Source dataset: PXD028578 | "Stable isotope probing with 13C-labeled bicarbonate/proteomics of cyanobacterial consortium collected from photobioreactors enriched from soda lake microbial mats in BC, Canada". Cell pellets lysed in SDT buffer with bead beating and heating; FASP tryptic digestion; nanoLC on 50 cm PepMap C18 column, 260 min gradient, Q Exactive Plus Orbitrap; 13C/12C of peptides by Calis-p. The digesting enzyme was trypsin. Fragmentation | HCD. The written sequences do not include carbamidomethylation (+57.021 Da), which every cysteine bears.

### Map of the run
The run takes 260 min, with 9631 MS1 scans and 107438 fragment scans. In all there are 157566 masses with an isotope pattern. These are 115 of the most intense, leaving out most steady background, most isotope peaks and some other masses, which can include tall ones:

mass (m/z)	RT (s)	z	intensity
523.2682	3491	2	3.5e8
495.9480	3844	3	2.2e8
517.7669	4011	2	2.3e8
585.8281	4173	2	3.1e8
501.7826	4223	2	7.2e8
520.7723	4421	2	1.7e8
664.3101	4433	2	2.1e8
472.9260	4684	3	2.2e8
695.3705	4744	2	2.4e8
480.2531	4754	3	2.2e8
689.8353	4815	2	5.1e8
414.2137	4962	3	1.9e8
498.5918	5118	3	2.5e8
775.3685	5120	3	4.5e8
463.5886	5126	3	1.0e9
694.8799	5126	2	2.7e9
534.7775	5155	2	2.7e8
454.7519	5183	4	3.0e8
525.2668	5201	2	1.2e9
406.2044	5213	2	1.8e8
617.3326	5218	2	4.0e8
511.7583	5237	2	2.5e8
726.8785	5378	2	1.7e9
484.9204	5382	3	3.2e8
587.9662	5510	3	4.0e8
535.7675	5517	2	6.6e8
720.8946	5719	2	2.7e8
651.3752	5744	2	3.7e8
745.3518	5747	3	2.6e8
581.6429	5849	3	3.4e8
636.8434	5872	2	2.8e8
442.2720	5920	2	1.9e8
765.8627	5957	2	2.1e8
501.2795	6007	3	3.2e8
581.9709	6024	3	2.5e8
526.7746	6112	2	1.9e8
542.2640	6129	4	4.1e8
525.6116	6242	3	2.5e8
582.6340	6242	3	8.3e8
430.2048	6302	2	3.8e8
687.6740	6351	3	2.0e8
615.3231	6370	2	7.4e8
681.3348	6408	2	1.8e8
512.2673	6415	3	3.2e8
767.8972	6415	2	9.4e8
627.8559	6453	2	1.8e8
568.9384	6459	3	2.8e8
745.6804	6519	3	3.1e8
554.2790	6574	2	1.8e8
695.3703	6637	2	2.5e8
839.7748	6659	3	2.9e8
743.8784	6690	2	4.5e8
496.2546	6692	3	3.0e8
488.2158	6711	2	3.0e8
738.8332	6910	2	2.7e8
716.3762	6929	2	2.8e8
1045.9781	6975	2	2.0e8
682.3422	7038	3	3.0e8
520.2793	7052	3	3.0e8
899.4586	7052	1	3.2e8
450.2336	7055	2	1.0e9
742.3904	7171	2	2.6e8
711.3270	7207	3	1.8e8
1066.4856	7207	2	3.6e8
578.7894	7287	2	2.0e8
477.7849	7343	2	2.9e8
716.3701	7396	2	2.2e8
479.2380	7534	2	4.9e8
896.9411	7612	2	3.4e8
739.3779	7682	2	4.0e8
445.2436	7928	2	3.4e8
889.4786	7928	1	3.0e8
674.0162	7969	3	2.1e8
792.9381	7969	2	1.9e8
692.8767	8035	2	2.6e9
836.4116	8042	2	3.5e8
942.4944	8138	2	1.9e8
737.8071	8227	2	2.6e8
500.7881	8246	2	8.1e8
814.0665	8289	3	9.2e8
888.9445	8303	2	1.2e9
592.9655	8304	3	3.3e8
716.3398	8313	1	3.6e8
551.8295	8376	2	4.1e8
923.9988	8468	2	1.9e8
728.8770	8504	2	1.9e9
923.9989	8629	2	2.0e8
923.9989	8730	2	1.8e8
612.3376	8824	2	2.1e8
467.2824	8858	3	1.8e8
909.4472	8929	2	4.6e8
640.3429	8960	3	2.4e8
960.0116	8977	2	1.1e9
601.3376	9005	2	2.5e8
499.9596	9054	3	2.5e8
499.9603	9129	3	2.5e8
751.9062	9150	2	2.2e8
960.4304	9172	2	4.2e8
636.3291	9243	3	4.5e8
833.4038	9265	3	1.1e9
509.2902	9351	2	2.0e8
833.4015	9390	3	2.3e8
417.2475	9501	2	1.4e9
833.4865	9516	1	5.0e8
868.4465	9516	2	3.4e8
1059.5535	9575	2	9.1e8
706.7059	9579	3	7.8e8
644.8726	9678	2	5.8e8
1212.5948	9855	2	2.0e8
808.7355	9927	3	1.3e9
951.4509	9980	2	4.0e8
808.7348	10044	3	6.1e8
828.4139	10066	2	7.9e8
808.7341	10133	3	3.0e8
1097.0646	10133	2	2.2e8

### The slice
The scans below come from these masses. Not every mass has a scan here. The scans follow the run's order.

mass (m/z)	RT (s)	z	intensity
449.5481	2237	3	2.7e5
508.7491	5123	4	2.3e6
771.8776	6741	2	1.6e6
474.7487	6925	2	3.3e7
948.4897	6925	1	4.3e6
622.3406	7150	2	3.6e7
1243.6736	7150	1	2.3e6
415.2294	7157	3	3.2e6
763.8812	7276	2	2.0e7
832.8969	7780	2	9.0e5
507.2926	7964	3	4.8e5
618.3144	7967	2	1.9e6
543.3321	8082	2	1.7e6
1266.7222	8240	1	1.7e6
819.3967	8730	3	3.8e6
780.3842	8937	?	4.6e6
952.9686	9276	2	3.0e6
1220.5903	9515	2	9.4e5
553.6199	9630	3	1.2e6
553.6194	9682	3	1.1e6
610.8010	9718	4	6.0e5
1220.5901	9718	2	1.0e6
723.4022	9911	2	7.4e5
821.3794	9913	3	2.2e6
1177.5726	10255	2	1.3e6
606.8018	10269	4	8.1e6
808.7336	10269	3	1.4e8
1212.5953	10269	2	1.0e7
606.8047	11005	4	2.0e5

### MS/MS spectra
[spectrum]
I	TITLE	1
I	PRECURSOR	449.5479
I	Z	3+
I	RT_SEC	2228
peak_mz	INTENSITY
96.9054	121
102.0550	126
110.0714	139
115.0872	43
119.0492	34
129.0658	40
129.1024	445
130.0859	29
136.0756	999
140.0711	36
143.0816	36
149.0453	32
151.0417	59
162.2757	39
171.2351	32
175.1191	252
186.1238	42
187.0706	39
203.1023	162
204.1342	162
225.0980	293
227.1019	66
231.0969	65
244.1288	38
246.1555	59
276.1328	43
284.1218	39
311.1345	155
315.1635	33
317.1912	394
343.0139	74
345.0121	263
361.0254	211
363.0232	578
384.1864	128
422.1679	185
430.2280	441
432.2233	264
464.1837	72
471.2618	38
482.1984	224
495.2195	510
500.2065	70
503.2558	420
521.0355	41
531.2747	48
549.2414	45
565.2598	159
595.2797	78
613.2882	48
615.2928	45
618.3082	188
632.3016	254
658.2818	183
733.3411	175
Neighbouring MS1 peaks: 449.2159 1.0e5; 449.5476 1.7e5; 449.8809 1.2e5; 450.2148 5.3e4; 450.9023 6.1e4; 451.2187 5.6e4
Possible peptides:
* SHSSTITEADAAR at M+1 (firm, 99%)
Annotation: 503.2558 y5; 317.1912 y3; 225.0980 b2; 432.2233 y4; 632.3016 y6; 175.1191 y1; 482.1984 b5-H2O; 733.3411 y7; 110.0714 imm(H); 102.0550 imm(E); 595.2797 b6-H2O; 500.2065 b5; 246.1555 y2; 613.2882 b6

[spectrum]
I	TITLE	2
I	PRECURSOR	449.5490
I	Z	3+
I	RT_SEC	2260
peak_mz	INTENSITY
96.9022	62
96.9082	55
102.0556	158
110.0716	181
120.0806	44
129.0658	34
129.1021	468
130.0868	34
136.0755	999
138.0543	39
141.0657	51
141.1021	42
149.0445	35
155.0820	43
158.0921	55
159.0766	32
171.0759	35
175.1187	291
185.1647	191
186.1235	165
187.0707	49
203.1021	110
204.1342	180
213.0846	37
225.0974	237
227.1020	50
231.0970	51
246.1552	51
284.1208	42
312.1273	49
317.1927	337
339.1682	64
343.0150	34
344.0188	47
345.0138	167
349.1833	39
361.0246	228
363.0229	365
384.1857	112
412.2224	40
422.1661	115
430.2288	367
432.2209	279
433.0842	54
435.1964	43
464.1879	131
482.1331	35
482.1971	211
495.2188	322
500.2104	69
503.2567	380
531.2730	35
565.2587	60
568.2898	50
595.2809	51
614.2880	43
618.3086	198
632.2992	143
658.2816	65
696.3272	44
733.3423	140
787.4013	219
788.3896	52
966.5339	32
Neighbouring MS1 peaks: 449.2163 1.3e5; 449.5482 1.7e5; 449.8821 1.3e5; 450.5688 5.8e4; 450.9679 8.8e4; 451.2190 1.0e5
Possible peptides:
* SHSSTITEADAAR at M+1 (firm, 99%)
Annotation: 503.2567 y5; 317.1927 y3; 175.1187 y1; 432.2209 y4; 225.0974 b2; 482.1971 b5-H2O; 110.0716 imm(H); 102.0556 imm(E); 632.2992 y6; 733.3423 y7; 500.2104 b5; 158.0921 y1-NH3; 246.1552 y2; 595.2809 b6-H2O; 312.1273 b3; 696.3272 b7-H2O; 614.2880 y6-H2O

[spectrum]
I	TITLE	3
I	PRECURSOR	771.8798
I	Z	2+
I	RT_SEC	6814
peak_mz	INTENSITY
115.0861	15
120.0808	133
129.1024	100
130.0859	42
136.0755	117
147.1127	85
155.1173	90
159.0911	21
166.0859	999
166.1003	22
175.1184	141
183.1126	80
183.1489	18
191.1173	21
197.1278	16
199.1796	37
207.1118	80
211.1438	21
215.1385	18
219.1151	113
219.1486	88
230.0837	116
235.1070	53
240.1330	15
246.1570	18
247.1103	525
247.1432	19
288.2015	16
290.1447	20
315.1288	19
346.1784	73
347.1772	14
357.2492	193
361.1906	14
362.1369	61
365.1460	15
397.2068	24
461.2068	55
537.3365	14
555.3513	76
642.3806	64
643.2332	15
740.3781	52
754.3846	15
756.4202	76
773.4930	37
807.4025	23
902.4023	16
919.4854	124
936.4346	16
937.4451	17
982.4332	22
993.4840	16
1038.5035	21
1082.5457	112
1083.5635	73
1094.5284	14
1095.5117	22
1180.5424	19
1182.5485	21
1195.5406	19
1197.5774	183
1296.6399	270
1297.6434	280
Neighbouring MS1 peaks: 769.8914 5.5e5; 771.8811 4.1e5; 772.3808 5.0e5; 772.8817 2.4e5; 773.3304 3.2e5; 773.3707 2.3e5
Possible peptides:
* VM[Oxidation]VDYYNSPTPLK (firm, 99%)
Annotation: 247.1103 b2; 1297.6434 y11 iso1; 1296.6399 y11; 357.2492 y3; 1197.5774 y10; 919.4854 y8; 136.0755 imm(Y); 219.1151 a2; 1082.5457 y9; 129.1024 y1-H2O; 147.1127 y1; 183.1126 b2-CH4SO; 555.3513 y5; 756.4202 y7; 346.1784 b3; 642.3806 y6; 362.1369 internal M[Oxidation]VD; 461.2068 b4; 130.0859 y1-NH3; 397.2068 b4-CH4SO; 211.1438 internal PL; 1180.5424 y10-NH3; 183.1489 internal PL-CO; 365.1460 internal YNS; 537.3365 y5-H2O

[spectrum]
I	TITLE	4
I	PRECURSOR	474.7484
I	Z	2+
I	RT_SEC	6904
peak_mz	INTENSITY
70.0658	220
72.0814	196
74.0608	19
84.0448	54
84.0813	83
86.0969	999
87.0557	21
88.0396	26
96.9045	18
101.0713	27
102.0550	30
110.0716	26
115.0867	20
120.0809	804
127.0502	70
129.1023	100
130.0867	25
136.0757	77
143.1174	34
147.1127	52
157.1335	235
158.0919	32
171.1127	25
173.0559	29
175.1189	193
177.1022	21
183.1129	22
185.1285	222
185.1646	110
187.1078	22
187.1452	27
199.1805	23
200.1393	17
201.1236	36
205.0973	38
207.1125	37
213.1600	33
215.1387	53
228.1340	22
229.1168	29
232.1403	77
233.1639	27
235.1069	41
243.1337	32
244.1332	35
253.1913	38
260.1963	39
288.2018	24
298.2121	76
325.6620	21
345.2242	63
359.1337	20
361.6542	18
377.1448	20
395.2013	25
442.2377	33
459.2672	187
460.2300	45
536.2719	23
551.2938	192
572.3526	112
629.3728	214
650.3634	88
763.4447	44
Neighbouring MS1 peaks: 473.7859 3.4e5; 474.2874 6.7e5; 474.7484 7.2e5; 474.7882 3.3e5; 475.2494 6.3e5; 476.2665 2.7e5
Possible peptides:
* GDFGLNIGR (firm, 99%)
Annotation: 86.0969 imm(L/I); 120.0809 imm(F); 629.3728 y6; 175.1189 y1; 459.2672 y4; 572.3526 y5; 232.1403 y2; 345.2242 y3; 205.0973 internal FG; 143.1174 internal GL-CO; 442.2377 y4-NH3; 158.0919 y1-NH3; 173.0559 b2; 88.0396 imm(D); 171.1127 internal GL; 228.1340 internal LN; 177.1022 internal FG-CO; 87.0557 imm(N); 377.1448 b4; 359.1337 b4-H2O; 200.1393 internal LN-CO

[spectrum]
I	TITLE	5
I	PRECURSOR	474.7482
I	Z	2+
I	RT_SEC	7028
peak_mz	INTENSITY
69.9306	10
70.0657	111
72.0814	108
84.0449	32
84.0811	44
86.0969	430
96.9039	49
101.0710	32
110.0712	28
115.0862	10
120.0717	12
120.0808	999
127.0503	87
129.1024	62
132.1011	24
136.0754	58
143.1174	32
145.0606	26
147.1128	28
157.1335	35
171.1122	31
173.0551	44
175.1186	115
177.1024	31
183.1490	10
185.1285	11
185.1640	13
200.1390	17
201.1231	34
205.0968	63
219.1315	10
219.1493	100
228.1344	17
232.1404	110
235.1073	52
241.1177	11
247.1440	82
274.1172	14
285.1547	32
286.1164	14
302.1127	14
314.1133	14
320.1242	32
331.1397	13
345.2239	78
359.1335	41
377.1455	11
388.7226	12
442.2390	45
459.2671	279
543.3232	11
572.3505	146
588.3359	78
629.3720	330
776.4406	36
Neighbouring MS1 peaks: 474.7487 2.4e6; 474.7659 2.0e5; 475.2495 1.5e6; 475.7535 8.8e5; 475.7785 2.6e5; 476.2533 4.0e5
Same precursor as scan 4, but 2 min later. The peaks in common include scan 4's b2, b4, y1, y2, y3, y4, y5 and y6.
Possible peptides:
* GDFGLNIGR (firm, 99%)
Annotation: 120.0808 imm(F); 86.0969 imm(L/I); 629.3720 y6; 459.2671 y4; 572.3505 y5; 175.1186 y1; 232.1404 y2; 345.2239 y3; 205.0968 internal FG; 442.2390 y4-NH3; 173.0551 b2; 359.1335 b4-H2O; 776.4406 y7; 285.1547 internal GLN; 143.1174 internal GL-CO; 320.1242 b3; 177.1024 internal FG-CO; 171.1122 internal GL; 145.0606 a2; 228.1344 internal LN; 200.1390 internal LN-CO; 302.1127 b3-H2O; 388.7226 y7(2+); 377.1455 b4

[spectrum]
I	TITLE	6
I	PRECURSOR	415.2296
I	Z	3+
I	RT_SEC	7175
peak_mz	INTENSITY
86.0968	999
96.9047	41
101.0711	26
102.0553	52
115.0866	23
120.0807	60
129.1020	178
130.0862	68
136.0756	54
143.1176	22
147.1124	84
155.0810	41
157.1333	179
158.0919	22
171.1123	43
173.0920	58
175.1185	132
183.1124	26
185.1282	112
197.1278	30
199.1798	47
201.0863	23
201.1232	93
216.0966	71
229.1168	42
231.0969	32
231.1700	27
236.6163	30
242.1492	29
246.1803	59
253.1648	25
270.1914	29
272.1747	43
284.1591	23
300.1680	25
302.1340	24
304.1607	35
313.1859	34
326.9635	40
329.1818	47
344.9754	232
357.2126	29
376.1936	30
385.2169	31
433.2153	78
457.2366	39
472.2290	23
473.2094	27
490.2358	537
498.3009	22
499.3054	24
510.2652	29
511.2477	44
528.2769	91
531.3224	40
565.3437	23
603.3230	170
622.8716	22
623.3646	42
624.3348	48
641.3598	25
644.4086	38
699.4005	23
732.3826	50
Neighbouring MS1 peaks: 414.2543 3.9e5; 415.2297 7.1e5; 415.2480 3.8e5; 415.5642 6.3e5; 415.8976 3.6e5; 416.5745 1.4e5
Possible peptides:
* TNLQALLGGSNR (firm, 99%)
Annotation: 86.0968 imm(L/I); 490.2358 y5; 157.1333 internal AL-CO; 603.3230 y6; 175.1185 y1; 185.1282 internal AL; 528.2769 b5; 433.2153 y4; 216.0966 b2; 624.3348 b6-NH3; 329.1818 b3; 511.2477 b5-NH3; 171.1123 internal LG; 457.2366 b4; 313.1859 internal LQA; 385.2169 y8-H2O(2+); 376.1936 y3; 236.6163 y5-H2O(2+); 242.1492 internal LQ; 510.2652 b5-H2O; 473.2094 y5-NH3; 101.0711 imm(Q); 641.3598 b6; 472.2290 y5-H2O; 158.0919 y1-NH3; 143.1176 internal LG-CO

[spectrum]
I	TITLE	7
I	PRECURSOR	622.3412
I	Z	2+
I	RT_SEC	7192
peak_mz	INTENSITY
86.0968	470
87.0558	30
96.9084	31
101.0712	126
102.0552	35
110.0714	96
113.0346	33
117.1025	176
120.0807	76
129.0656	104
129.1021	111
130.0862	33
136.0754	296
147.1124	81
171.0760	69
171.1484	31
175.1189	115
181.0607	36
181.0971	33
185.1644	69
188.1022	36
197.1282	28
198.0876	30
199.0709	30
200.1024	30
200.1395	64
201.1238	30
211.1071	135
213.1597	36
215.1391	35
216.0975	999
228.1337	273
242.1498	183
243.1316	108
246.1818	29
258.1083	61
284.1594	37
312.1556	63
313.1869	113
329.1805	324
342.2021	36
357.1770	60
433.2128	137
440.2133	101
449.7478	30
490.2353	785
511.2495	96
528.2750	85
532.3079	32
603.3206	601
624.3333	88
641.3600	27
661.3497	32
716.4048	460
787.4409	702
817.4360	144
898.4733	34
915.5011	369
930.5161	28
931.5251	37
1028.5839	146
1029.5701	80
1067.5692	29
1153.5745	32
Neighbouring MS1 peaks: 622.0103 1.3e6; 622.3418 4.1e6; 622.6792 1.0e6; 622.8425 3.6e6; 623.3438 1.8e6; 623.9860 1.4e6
The same neutral mass as scan 6, at another charge and at about the same time. Recurring here: that scan's b2, b3, b5, b6, y1, y4, y5 and y6.
Possible peptides:
* TNLQALLGGSNR (firm, 99%)
Annotation: 216.0975 b2; 490.2353 y5; 787.4409 y8; 603.3206 y6; 86.0968 imm(L/I); 716.4048 y7; 915.5011 y9; 329.1805 b3; 228.1337 internal NL; 242.1498 internal LQ; 1028.5839 y10; 433.2128 y4; 101.0712 imm(Q); 175.1189 y1; 313.1869 internal LQA; 440.2133 b4-NH3; 511.2495 b5-NH3; 624.3333 b6-NH3; 528.2750 b5; 200.1395 internal NL-CO; 312.1556 b3-NH3; 188.1022 a2; 898.4733 y9-NH3; 200.1024 internal QA; 199.0709 b2-NH3; 87.0558 imm(N); 198.0876 b2-H2O; 641.3600 b6

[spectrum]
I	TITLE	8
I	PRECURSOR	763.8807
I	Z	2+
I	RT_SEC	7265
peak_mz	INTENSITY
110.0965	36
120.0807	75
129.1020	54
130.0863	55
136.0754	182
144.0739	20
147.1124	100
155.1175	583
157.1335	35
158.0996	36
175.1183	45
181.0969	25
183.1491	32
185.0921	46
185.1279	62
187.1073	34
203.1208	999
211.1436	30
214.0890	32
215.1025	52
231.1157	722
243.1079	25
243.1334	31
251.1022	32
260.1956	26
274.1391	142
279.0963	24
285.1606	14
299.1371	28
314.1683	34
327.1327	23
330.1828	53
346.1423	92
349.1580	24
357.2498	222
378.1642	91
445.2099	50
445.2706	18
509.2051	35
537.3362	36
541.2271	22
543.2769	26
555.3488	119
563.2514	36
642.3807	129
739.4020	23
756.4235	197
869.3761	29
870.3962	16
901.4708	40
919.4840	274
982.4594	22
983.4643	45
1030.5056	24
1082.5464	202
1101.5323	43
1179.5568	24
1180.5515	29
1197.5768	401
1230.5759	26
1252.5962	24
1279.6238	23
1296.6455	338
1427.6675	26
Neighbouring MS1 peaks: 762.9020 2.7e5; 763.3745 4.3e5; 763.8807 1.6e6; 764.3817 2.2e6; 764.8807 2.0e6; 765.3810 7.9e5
Relative to scan 3, this peptide measures about 16.00 Da lighter. The peaks in common include scan 3's y3, y5, y6, y7, y8, y9, y10 and y11. Moved by the same mass: scan 3's b2 to 231.1157, b3 to 330.1828, b4 to 445.2099.
Possible peptides:
* VMVDYYNSPTPLK (firm, 99%)
Annotation: 203.1208 a2; 231.1157 b2; 1197.5768 y10; 1296.6455 y11; 919.4840 y8; 357.2498 y3; 1082.5464 y9; 756.4235 y7; 136.0754 imm(Y); 642.3807 y6; 555.3488 y5; 147.1124 y1; 346.1423 internal MVD; 378.1642 internal VDY; 130.0863 y1-NH3; 129.1020 y1-H2O; 330.1828 b3; 215.1025 internal VD; 445.2099 b4; 185.0921 internal SP; 901.4708 y8-H2O; 537.3362 y5-H2O; 509.2051 internal MVDY; 187.1073 internal VD-CO; 251.1022 internal DY-CO; 183.1491 internal PL-CO; 211.1436 internal PL; 1180.5515 y10-NH3; 299.1371 internal YY-CO; 260.1956 y2; 279.0963 internal DY; 1179.5568 y10-H2O; 1279.6238 y11-NH3; 327.1327 internal YY; 739.4020 y7-NH3; 541.2271 internal VDYY

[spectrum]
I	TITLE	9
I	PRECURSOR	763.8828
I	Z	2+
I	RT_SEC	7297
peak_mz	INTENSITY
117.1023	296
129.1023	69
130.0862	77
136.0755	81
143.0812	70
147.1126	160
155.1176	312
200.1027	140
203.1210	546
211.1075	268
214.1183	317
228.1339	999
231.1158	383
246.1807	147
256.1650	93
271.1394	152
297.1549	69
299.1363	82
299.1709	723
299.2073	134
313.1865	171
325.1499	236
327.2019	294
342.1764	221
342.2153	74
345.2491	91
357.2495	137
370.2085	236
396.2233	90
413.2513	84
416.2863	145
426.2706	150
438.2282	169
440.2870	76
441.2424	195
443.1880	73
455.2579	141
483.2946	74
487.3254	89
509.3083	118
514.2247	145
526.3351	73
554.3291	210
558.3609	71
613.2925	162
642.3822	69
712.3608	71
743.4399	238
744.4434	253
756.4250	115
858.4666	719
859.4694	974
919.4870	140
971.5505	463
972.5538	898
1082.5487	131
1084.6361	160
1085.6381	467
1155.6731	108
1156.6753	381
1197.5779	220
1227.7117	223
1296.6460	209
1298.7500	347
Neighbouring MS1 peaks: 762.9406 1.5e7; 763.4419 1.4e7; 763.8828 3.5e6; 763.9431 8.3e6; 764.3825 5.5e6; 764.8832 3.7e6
The same precursor as scan 8. Recurring here: scan 8's y1, y3, y6, y7, y8, y9, y10 and y11.
Possible peptides:
* VMVDYYNSPTPLK (firm, 99%)
Annotation: 203.1210 a2; 231.1158 b2; 1197.5779 y10; 1296.6460 y11; 147.1126 y1; 919.4870 y8; 357.2495 y3; 1082.5487 y9; 756.4250 y7; 136.0755 imm(Y); 130.0862 y1-NH3; 440.2870 y4-H2O; 129.1023 y1-H2O; 642.3822 y6
Looks chimeric with: VQAAALINGQAAAVVK [z=2] - 228.1339 b2; 246.1807 y2; 299.1709 b3; 345.2491 y3; 370.2085 b4; 416.2863 y4; 441.2424 b5; 487.3254 y5; 554.3291 b6; 558.3609 y6; 743.4399 y8

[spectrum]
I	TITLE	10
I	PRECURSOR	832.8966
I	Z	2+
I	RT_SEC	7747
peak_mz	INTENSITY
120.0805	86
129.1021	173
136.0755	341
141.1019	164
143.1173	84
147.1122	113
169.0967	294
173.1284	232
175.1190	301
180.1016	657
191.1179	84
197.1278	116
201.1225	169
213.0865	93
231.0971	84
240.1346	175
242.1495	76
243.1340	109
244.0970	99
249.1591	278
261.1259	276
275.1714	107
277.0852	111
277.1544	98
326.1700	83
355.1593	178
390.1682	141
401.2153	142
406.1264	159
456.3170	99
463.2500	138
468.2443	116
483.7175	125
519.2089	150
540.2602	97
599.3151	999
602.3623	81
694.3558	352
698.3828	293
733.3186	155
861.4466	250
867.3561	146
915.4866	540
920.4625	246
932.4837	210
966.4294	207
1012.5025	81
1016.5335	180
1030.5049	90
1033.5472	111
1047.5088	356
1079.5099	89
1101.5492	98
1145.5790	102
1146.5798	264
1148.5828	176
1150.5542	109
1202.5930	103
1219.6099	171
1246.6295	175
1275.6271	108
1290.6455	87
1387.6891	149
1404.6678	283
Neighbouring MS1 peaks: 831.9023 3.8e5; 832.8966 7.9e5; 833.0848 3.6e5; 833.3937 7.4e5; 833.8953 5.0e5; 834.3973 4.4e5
Possible peptides: no reliable match

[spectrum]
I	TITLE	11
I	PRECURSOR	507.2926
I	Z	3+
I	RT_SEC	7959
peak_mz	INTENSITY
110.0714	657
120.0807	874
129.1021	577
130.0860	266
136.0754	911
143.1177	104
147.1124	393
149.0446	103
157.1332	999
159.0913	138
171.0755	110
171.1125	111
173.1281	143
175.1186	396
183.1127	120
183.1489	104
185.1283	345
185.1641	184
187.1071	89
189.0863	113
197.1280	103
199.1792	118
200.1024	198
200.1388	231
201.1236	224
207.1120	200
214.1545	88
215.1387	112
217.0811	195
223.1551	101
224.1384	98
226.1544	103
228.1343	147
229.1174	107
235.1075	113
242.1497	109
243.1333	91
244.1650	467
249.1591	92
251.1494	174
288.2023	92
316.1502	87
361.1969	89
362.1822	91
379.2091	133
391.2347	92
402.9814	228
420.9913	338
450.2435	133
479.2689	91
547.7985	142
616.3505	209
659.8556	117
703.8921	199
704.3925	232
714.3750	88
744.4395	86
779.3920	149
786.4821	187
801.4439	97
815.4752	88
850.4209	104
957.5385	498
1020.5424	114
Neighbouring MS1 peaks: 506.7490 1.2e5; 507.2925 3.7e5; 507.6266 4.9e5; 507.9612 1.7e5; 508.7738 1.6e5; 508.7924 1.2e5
Possible peptides:
* LAQIHPEILNFPK (firm, 99%)
Annotation: 157.1332 a2; 120.0807 imm(F); 110.0714 imm(H); 129.1021 y1-H2O; 957.5385 y8; 244.1650 y2; 147.1124 y1; 185.1283 b2; 130.0860 y1-NH3; 704.3925 y12(2+) iso1; 703.8921 y12(2+); 547.7985 y9(2+); 379.2091 internal QIH; 450.2435 internal AQIH; 659.8556 y11-NH3(2+); 226.1544 y2-H2O; 391.2347 y3; 479.2689 y8(2+)

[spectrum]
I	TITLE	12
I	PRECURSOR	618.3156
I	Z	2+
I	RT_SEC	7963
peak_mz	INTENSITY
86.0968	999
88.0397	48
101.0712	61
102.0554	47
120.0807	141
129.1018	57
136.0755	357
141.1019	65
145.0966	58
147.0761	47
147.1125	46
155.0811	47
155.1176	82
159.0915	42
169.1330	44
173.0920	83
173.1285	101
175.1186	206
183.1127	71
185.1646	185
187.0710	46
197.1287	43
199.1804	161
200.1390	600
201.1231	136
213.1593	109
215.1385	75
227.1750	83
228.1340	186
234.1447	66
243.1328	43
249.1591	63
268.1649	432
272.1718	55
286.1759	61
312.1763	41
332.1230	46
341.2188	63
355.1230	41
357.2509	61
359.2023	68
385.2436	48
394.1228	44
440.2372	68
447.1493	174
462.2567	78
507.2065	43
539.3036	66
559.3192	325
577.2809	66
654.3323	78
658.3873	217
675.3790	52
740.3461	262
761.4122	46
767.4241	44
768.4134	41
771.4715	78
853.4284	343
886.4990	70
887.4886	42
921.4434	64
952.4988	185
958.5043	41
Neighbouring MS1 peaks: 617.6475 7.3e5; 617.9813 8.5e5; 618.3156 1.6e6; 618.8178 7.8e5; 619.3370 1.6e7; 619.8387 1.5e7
Possible peptides:
* EGYDLVSLSPR (firm, 99%)
Annotation: 86.0968 imm(L/I); 136.0755 imm(Y); 559.3192 y5; 658.3873 y6; 175.1186 y1; 447.1493 b4-H2O; 771.4715 y7; 886.4990 y8; 359.2023 y3; 272.1718 y2; 88.0397 imm(D); 102.0554 a1; 187.0710 b2; 332.1230 b3-H2O

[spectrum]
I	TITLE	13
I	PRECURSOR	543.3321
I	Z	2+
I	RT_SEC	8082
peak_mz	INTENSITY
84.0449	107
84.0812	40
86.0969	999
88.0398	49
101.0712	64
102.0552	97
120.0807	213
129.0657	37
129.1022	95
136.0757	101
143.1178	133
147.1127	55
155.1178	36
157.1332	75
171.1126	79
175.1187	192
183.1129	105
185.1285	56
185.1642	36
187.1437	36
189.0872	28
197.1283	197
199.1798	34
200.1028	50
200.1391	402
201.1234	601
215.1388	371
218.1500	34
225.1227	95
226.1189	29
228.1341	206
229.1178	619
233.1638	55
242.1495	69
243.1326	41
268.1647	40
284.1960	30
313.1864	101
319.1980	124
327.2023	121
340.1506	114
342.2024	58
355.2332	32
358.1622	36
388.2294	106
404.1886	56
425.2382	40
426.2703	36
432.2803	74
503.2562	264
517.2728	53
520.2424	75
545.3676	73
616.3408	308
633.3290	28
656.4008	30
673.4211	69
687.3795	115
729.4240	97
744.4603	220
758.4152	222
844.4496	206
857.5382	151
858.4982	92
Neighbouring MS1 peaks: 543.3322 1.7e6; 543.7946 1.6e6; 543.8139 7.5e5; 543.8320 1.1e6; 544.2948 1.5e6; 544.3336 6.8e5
Possible peptides:
* VEIAQILTAK (firm, 99%)
Annotation: 86.0969 imm(L/I); 229.1178 b2; 201.1234 a2; 200.1391 y2-H2O; 744.4603 y7; 857.5382 y8; 319.1980 y3; 84.0449 imm(E-H2O); 313.1864 internal IAQ; 102.0552 imm(E); 129.1022 y1-H2O; 432.2803 y4; 545.3676 y5; 673.4211 y6; 101.0712 imm(Q); 342.2024 b3; 147.1127 y1; 84.0812 imm(K-NH3); 426.2703 internal IAQI; 218.1500 y2; 355.2332 internal QIL; 656.4008 y6-NH3

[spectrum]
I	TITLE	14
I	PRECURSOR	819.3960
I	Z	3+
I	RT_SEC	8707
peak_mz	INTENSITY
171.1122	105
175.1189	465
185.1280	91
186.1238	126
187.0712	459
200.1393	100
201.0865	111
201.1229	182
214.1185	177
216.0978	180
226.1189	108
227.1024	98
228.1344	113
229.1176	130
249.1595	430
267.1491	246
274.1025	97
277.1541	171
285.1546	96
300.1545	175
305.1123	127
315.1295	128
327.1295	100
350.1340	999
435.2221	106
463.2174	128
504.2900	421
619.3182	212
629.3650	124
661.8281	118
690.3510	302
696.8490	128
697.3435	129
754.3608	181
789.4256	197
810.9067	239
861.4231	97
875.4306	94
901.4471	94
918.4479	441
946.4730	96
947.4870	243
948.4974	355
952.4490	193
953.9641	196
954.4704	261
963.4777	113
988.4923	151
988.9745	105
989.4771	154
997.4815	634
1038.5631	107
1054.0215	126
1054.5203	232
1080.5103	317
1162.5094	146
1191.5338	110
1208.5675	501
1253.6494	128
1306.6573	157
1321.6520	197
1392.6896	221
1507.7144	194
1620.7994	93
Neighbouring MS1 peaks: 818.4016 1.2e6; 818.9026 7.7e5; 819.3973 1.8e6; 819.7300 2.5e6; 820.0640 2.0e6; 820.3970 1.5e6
Possible peptides:
* GEYLSASQLDALQQM[Dioxidation]VADSNKR (good, 90%)
Annotation: 350.1340 b3; 997.4815 y18(2+); 1208.5675 y10; 175.1189 y1; 187.0712 b2; 918.4479 y16(2+); 249.1595 internal YL-CO; 504.2900 y4; 1080.5103 y9; 690.3510 y6; 954.4704 y17(2+) iso1; 810.9067 y14(2+); 1054.5203 y19(2+) iso1; 1392.6896 y12; 619.3182 y5; 789.4256 y7; 1321.6520 y11; 953.9641 y17(2+); 1507.7144 y13; 952.4490 y8; 201.1229 internal LS; 754.3608 y13(2+); 216.0978 internal SQ; 300.1545 internal LDA; 277.1541 internal YL; 989.4771 y18-NH3(2+) iso1; 229.1176 internal LD; 463.2174 b4; 696.8490 y12(2+); 1054.0215 y19(2+); 1191.5338 y10-NH3; 435.2221 a4; 171.1122 internal VA; 988.9745 y18-NH3(2+); 274.1025 internal ADS; 1620.7994 y14; 185.1280 internal AL

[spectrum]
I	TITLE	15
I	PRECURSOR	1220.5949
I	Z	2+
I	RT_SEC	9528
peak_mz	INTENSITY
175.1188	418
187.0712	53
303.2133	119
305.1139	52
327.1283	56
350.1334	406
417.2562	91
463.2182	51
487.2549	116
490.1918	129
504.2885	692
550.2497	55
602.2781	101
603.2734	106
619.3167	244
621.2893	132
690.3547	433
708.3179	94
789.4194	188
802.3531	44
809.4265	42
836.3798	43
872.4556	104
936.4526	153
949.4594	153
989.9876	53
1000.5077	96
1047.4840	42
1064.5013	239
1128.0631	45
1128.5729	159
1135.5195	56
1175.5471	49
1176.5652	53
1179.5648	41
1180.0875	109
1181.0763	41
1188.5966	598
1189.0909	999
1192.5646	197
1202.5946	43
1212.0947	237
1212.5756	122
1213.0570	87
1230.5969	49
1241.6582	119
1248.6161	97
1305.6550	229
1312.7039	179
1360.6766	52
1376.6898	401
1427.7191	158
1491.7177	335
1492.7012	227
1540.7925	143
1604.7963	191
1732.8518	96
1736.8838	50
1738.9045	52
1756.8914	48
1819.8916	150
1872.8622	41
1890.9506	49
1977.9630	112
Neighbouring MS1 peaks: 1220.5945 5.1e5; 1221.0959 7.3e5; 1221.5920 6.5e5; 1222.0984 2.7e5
Relative to scan 14, this peptide measures about 15.99 Da lighter. Recurring here: scan 14's b2, b3, b4, y1, y4, y5, y6 and y7. Moved by the same mass: that scan's y8 to 936.4526, y10 to 1192.5646, y11 to 1305.6550, y13 to 1491.7177, y14 to 1604.7963.
Possible peptides:
* GEYLSASQLDALQQM[Oxidation]VADSNKR (firm, 99%)
Annotation: 1189.0909 p-CH4SO(2+) iso1; 504.2885 y4; 1188.5966 p-CH4SO(2+); 690.3547 y6; 175.1188 y1; 350.1334 b3; 1491.7177 y13; 619.3167 y5; 1305.6550 y11; 1192.5646 y10; 1604.7963 y14; 789.4194 y7; 1128.5729 y10-CH4SO; 1427.7191 y13-CH4SO; 949.4594 b9; 936.4526 y8; 1819.8916 y16; 621.2893 b6; 1241.6582 y11-CH4SO; 303.2133 y2; 1977.9630 y18; 603.2734 b6-H2O; 872.4556 y8-CH4SO; 1248.6161 b12; 1732.8518 y15; 708.3179 b7; 417.2562 y3; 1135.5195 b11; 550.2497 b5; 187.0712 b2; 463.2182 b4; 1230.5969 b12-H2O; 1890.9506 y17; 1175.5471 y10-NH3; 836.3798 b8; 1047.4840 y9-NH3

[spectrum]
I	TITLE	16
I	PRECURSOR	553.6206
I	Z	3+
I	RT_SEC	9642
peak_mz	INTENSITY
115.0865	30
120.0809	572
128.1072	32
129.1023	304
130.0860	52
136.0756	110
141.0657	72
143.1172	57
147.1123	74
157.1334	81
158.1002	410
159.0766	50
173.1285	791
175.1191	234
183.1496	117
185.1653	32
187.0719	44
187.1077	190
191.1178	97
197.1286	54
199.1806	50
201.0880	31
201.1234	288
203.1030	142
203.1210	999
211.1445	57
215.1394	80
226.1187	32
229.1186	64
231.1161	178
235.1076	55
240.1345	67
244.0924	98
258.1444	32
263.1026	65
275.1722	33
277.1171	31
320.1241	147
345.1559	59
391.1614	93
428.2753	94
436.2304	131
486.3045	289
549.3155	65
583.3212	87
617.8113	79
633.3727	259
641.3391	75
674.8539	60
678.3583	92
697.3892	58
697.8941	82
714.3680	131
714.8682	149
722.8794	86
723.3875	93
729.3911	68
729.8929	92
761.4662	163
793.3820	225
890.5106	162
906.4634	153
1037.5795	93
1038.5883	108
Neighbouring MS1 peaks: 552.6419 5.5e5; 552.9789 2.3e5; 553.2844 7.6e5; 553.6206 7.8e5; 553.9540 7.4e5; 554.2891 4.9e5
Possible peptides:
* MVFDGAFEKFPTLR at M+1 (firm, 99%)
Annotation: 203.1210 a2; 120.0809 imm(F); 486.3045 y4; 633.3727 y5; 175.1191 y1; 231.1161 b2; 761.4662 y6; 890.5106 y7; 714.8682 y12(2+) iso1; 320.1241 internal FDG; 714.3680 y12(2+); 1038.5883 y8 iso1; 244.0924 internal DGA; 391.1614 internal FDGA; 1037.5795 y8; 583.3212 y10(2+)

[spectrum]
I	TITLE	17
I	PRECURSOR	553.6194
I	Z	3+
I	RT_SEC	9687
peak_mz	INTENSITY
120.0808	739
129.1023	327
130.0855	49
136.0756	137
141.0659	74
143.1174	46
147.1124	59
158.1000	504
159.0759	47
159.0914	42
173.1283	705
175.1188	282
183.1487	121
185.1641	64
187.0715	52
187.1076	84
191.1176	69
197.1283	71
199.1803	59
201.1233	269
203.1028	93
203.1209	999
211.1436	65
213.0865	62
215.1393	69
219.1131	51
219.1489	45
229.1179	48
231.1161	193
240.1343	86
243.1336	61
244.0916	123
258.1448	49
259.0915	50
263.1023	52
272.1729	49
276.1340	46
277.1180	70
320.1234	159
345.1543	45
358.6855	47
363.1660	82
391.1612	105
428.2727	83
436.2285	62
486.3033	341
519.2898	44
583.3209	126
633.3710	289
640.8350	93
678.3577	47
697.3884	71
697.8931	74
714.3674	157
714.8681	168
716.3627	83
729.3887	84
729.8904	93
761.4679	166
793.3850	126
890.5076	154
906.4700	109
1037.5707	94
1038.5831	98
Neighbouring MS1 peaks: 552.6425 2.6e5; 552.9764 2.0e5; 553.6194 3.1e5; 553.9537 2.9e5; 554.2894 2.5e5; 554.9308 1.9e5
Possible peptides:
* MVFDGAFEKFPTLR at M+1 (firm, 99%)
Annotation: 203.1209 a2; 120.0808 imm(F); 486.3033 y4; 633.3710 y5; 175.1188 y1; 231.1161 b2; 714.8681 y12(2+) iso1; 761.4679 y6; 320.1234 internal FDG; 714.3674 y12(2+); 890.5076 y7; 583.3209 y10(2+); 244.0916 internal DGA; 391.1612 internal FDGA; 1038.5831 y8 iso1; 1037.5707 y8; 640.8350 y11(2+); 240.1343 internal EK-H2O; 197.1283 internal TL-H2O; 277.1180 internal FE; 215.1393 internal TL; 191.1176 internal AF-CO; 263.1023 internal FD; 219.1131 internal AF; 258.1448 internal EK; 276.1340 internal GAF; 519.2898 y8(2+)

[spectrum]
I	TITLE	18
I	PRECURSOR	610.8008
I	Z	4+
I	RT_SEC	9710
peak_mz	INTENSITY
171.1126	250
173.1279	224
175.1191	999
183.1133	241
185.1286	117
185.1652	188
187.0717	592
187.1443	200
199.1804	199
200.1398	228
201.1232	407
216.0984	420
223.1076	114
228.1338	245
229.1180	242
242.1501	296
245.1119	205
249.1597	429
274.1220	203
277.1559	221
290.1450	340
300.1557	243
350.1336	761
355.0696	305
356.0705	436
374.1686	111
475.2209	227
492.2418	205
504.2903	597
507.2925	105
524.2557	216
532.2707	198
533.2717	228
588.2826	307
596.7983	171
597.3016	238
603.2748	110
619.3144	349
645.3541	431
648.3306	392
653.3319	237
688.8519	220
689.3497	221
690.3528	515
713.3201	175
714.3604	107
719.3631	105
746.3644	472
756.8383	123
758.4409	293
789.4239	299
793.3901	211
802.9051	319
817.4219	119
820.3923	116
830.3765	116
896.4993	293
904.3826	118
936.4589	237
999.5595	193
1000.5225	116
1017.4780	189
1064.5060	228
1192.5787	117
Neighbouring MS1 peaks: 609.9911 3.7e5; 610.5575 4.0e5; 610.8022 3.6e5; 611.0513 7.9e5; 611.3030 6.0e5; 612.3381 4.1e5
The same neutral mass as scan 15, at another charge, but 3 min later. Shared peaks include that scan's b3, y1, y4, y5, y6, y7, y8 and y10.
Possible peptides:
* GEYLSASQLDALQQM[Oxidation]VADSNKR (firm, 99%)
Annotation: 175.1191 y1; 350.1336 b3; 504.2903 y4; 187.0717 b2; 690.3528 y6; 746.3644 y13(2+); 619.3144 y5; 802.9051 y14(2+); 588.2826 y10-NH3(2+); 789.4239 y7; 300.1557 internal LDA; 597.3016 y10(2+) iso1; 653.3319 y11(2+); 936.4589 y8; 689.3497 y12(2+) iso1; 688.8519 y12(2+); 524.2557 y9-NH3(2+); 596.7983 y10(2+); 1192.5787 y10; 1000.5225 y9-CH4SO; 374.1686 internal SASQ; 603.2748 b6-H2O

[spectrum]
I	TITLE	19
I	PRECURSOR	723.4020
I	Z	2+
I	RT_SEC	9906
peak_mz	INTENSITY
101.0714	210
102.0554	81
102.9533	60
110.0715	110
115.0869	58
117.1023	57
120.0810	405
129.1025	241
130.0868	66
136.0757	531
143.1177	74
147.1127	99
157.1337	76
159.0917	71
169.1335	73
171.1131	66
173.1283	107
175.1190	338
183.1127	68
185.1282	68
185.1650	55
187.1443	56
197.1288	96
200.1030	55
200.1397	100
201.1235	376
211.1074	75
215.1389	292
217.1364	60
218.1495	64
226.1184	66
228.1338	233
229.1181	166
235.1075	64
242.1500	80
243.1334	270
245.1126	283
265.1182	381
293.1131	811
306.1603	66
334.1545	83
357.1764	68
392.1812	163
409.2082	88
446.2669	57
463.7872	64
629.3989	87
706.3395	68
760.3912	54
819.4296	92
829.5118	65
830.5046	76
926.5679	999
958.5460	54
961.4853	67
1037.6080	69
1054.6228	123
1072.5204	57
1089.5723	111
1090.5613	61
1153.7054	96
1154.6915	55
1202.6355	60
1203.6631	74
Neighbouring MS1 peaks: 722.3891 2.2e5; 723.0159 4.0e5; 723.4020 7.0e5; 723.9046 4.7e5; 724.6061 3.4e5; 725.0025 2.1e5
Possible peptides:
* YEVQPSILLLDR (firm, 99%)
Annotation: 926.5679 y8; 293.1131 b2; 136.0757 imm(Y); 265.1182 a2; 201.1235 internal SI; 175.1190 y1; 228.1338 internal VQ; 101.0714 imm(Q); 229.1181 internal EV; 392.1812 b3; 1054.6228 y9; 173.1283 internal SI-CO; 200.1397 internal VQ-CO; 629.3989 y5; 102.0554 imm(E); 211.1074 internal EV-H2O; 1037.6080 y9-NH3; 183.1127 internal SI-H2O; 357.1764 internal EVQ; 226.1184 internal QP; 829.5118 y7; 463.7872 y8(2+)

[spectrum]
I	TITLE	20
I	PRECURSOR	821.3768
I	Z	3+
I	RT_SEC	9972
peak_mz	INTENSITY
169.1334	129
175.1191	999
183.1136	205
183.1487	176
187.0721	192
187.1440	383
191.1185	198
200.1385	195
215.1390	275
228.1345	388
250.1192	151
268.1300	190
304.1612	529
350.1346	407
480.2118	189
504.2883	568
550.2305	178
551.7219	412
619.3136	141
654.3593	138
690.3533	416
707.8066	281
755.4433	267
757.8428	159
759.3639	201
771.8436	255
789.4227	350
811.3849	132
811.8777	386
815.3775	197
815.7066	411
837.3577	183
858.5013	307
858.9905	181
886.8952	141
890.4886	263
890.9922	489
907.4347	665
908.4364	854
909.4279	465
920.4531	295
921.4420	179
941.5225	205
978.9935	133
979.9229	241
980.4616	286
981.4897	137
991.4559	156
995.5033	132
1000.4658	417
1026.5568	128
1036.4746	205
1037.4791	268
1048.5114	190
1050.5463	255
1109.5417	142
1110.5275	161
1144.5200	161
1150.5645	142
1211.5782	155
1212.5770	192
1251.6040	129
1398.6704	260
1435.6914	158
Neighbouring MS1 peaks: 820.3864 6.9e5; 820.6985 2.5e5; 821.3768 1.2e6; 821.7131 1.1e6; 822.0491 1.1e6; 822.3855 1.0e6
Compared with scan 14, the neutral mass is about 5.94 Da heavier. Shared peaks include scan 14's b2, b3, y1, y4, y5, y6 and y7. Shifted by that mass, divided by the ion's charge: that scan's y18(2+) to 1000.4658.
Possible peptides:
* GEYLSASQLDALQQMVADSNKR with a calcium ion in place of two protons (+37.947 Da) (unlocalised) (good, 90%)
Annotation: 175.1191 y1; 504.2883 y4; 1000.4658 y18(2+); 690.3533 y6; 815.7066 p-NH3(3+); 350.1346 b3; 789.4227 y7; 920.4531 y8; 759.3639 y20(3+); 815.3775 p-H2O(3+); 187.0721 b2; 1048.5114 y9; 921.4420 y16(2+); 1144.5200 b21(2+); 991.4559 y18-H2O(2+); 619.3136 y5

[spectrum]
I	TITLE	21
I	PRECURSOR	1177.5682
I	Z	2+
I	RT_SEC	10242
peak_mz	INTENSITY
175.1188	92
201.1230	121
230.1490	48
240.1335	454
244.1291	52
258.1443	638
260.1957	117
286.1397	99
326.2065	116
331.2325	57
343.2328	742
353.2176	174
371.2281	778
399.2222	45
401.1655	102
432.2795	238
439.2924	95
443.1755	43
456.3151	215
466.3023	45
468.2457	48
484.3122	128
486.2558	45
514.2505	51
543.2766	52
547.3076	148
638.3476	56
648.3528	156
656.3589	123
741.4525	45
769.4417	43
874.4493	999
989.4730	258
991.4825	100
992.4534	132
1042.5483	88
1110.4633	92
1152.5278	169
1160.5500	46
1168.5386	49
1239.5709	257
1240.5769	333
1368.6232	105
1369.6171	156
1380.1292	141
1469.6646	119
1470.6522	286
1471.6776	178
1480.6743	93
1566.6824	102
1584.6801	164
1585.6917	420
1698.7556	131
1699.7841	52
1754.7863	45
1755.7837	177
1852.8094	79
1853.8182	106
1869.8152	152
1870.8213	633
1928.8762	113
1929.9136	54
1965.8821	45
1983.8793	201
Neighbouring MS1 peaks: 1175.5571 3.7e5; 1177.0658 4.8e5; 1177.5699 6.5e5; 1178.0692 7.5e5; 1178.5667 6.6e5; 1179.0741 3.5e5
Possible peptides:
* LSGILN[Deamidated]GIDTESYDPETDTALK at M+1 (good, 90%)
Annotation: 874.4493 y8; 371.2281 b4; 343.2328 a4; 258.1443 b3; 1870.8213 y17 iso1; 240.1335 b3-H2O; 1585.6917 y14 iso1; 1240.5769 y11 iso1; 989.4730 y9; 1239.5709 y11; 432.2795 y4; 456.3151 a5; 1755.7837 y16 iso1; 353.2176 b4-H2O; 1152.5278 y10; 1584.6801 y14; 648.3528 y6; 1369.6171 y12 iso1; 1869.8152 y17; 547.3076 y5; 484.3122 b5; 656.3589 b7; 201.1230 b2; 1469.6646 y13; 260.1957 y2; 1853.8182 y17-NH3 iso1; 1368.6232 y12; 1566.6824 y14-H2O; 401.1655 internal N[Deamidated]GID; 286.1397 internal LN[Deamidated]G; 1852.8094 y17-NH3; 331.2325 y3; 638.3476 b7-H2O; 1168.5386 p-NH3(2+); 230.1490 a3; 466.3023 b5-H2O; 741.4525 a8; 399.2222 internal GILN[Deamidated]; 1965.8821 y18-NH3; 1754.7863 y16; 443.1755 internal DPET; 769.4417 b8

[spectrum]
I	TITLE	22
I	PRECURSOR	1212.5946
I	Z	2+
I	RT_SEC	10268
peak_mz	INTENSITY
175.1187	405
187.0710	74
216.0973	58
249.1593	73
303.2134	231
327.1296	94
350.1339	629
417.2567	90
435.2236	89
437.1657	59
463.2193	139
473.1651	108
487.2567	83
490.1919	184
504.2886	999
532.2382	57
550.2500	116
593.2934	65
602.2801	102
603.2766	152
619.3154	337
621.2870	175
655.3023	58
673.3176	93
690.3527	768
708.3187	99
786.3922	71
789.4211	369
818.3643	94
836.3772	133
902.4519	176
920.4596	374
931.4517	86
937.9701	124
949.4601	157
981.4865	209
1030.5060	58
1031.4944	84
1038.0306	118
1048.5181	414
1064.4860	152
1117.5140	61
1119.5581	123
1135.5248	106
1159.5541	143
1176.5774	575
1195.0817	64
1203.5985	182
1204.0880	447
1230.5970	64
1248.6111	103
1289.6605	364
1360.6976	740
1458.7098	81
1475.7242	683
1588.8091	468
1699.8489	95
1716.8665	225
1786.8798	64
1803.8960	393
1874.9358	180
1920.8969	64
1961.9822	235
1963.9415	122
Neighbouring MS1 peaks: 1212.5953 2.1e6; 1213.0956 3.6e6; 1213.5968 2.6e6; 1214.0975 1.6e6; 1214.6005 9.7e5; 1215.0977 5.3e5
Compared with scan 18, this peptide measures about 16.00 Da lighter. Recurring here: scan 18's b2, b3, y1, y4, y5, y6 and y7. Moved by the same mass: scan 18's y8 to 920.4596, y10 to 1176.5774.
Possible peptides:
* GEYLSASQLDALQQMVADSNKR (firm, 99%)
Annotation: 504.2886 y4; 690.3527 y6; 1360.6976 y12; 1475.7242 y13; 350.1339 b3; 1176.5774 y10; 1588.8091 y14; 1204.0880 p-NH3(2+); 1048.5181 y9; 175.1187 y1; 1803.8960 y16; 920.4596 y8; 789.4211 y7; 1289.6605 y11; 619.3154 y5; 1961.9822 y18; 303.2134 y2; 1716.8665 y15; 981.4865 y18(2+); 1203.5985 p-H2O(2+); 1874.9358 y17; 902.4519 y16(2+); 621.2870 b6; 949.4601 b9; 1064.4860 b10; 603.2766 b6-H2O; 1159.5541 y10-NH3; 463.2193 b4; 836.3772 b8; 937.9701 y17(2+); 1119.5581 y20(2+); 1038.0306 y19(2+); 550.2500 b5; 1135.5248 b11; 1248.6111 b12; 708.3187 b7; 1699.8489 y15-NH3; 818.3643 b8-H2O; 417.2567 y3; 435.2236 a4; 931.4517 b9-H2O; 1031.4944 y9-NH3; 487.2567 y4-NH3; 1458.7098 y13-NH3; 187.0710 b2; 786.3922 y14-NH3(2+); 593.2934 a6; 1786.8798 y16-NH3; 1230.5970 b12-H2O; 1920.8969 b18; 1117.5140 b11-H2O; 1030.5060 y9-H2O; 216.0973 internal SQ; 532.2382 b5-H2O

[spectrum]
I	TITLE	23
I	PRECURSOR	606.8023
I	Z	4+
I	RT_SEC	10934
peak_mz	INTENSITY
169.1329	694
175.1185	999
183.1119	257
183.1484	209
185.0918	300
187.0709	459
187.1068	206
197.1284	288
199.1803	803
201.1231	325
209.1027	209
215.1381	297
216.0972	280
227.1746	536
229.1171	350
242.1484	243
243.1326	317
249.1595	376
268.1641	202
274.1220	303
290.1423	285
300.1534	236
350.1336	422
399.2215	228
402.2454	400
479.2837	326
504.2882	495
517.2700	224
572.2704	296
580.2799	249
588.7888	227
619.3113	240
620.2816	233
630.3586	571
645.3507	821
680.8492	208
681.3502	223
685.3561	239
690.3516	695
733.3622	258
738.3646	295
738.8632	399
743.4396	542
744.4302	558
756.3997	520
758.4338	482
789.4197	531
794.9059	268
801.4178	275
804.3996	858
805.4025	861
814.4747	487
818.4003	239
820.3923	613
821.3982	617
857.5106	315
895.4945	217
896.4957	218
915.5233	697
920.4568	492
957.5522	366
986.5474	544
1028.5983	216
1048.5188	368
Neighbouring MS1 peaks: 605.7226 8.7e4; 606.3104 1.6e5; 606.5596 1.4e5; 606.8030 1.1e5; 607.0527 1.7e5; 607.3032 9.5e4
The same neutral mass as scan 22, in a different charge state, but 11 min later. Shared peaks include that scan's b3, y1, y4, y5, y6, y7, y8 and y9.
Possible peptides:
* GEYLSASQLDALQQMVADSNKR (firm, 99%)
Annotation: 175.1185 y1; 690.3516 y6; 789.4197 y7; 504.2882 y4; 920.4568 y8; 187.0709 b2; 350.1336 b3; 738.8632 y13(2+) iso1; 1048.5188 y9; 738.3646 y13(2+); 794.9059 y14(2+); 580.2799 y10-NH3(2+); 619.3113 y5; 300.1534 internal LDA; 588.7888 y10(2+); 681.3502 y12(2+) iso1; 680.8492 y12(2+)

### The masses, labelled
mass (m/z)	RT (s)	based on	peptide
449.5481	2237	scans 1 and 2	SHSSTITEADAAR at M+1
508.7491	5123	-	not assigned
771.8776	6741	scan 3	VM[Oxidation]VDYYNSPTPLK
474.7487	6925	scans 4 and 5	GDFGLNIGR
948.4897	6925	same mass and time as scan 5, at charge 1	GDFGLNIGR
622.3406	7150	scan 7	TNLQALLGGSNR
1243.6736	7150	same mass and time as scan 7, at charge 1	TNLQALLGGSNR
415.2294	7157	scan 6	TNLQALLGGSNR
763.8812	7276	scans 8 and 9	VMVDYYNSPTPLK
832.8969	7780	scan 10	not assigned
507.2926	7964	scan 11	LAQIHPEILNFPK
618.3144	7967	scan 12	EGYDLVSLSPR
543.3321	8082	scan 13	VEIAQILTAK
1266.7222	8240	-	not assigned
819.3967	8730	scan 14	GEYLSASQLDALQQM[Dioxidation]VADSNKR
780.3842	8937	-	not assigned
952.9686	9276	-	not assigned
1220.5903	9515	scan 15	GEYLSASQLDALQQM[Oxidation]VADSNKR
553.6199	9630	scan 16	MVFDGAFEKFPTLR at M+1
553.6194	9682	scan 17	MVFDGAFEKFPTLR at M+1
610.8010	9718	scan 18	GEYLSASQLDALQQM[Oxidation]VADSNKR
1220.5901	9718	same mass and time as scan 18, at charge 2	GEYLSASQLDALQQM[Oxidation]VADSNKR
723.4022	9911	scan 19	YEVQPSILLLDR
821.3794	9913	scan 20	GEYLSASQLDALQQMVADSNKR, carrying a calcium ion in place of two protons (+37.947 Da) at an undetermined site
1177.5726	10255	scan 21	LSGILN[Deamidated]GIDTESYDPETDTALK at M+1
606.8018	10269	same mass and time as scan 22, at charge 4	GEYLSASQLDALQQMVADSNKR
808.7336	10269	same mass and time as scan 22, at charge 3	GEYLSASQLDALQQMVADSNKR
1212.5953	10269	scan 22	GEYLSASQLDALQQMVADSNKR
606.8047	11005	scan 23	GEYLSASQLDALQQMVADSNKR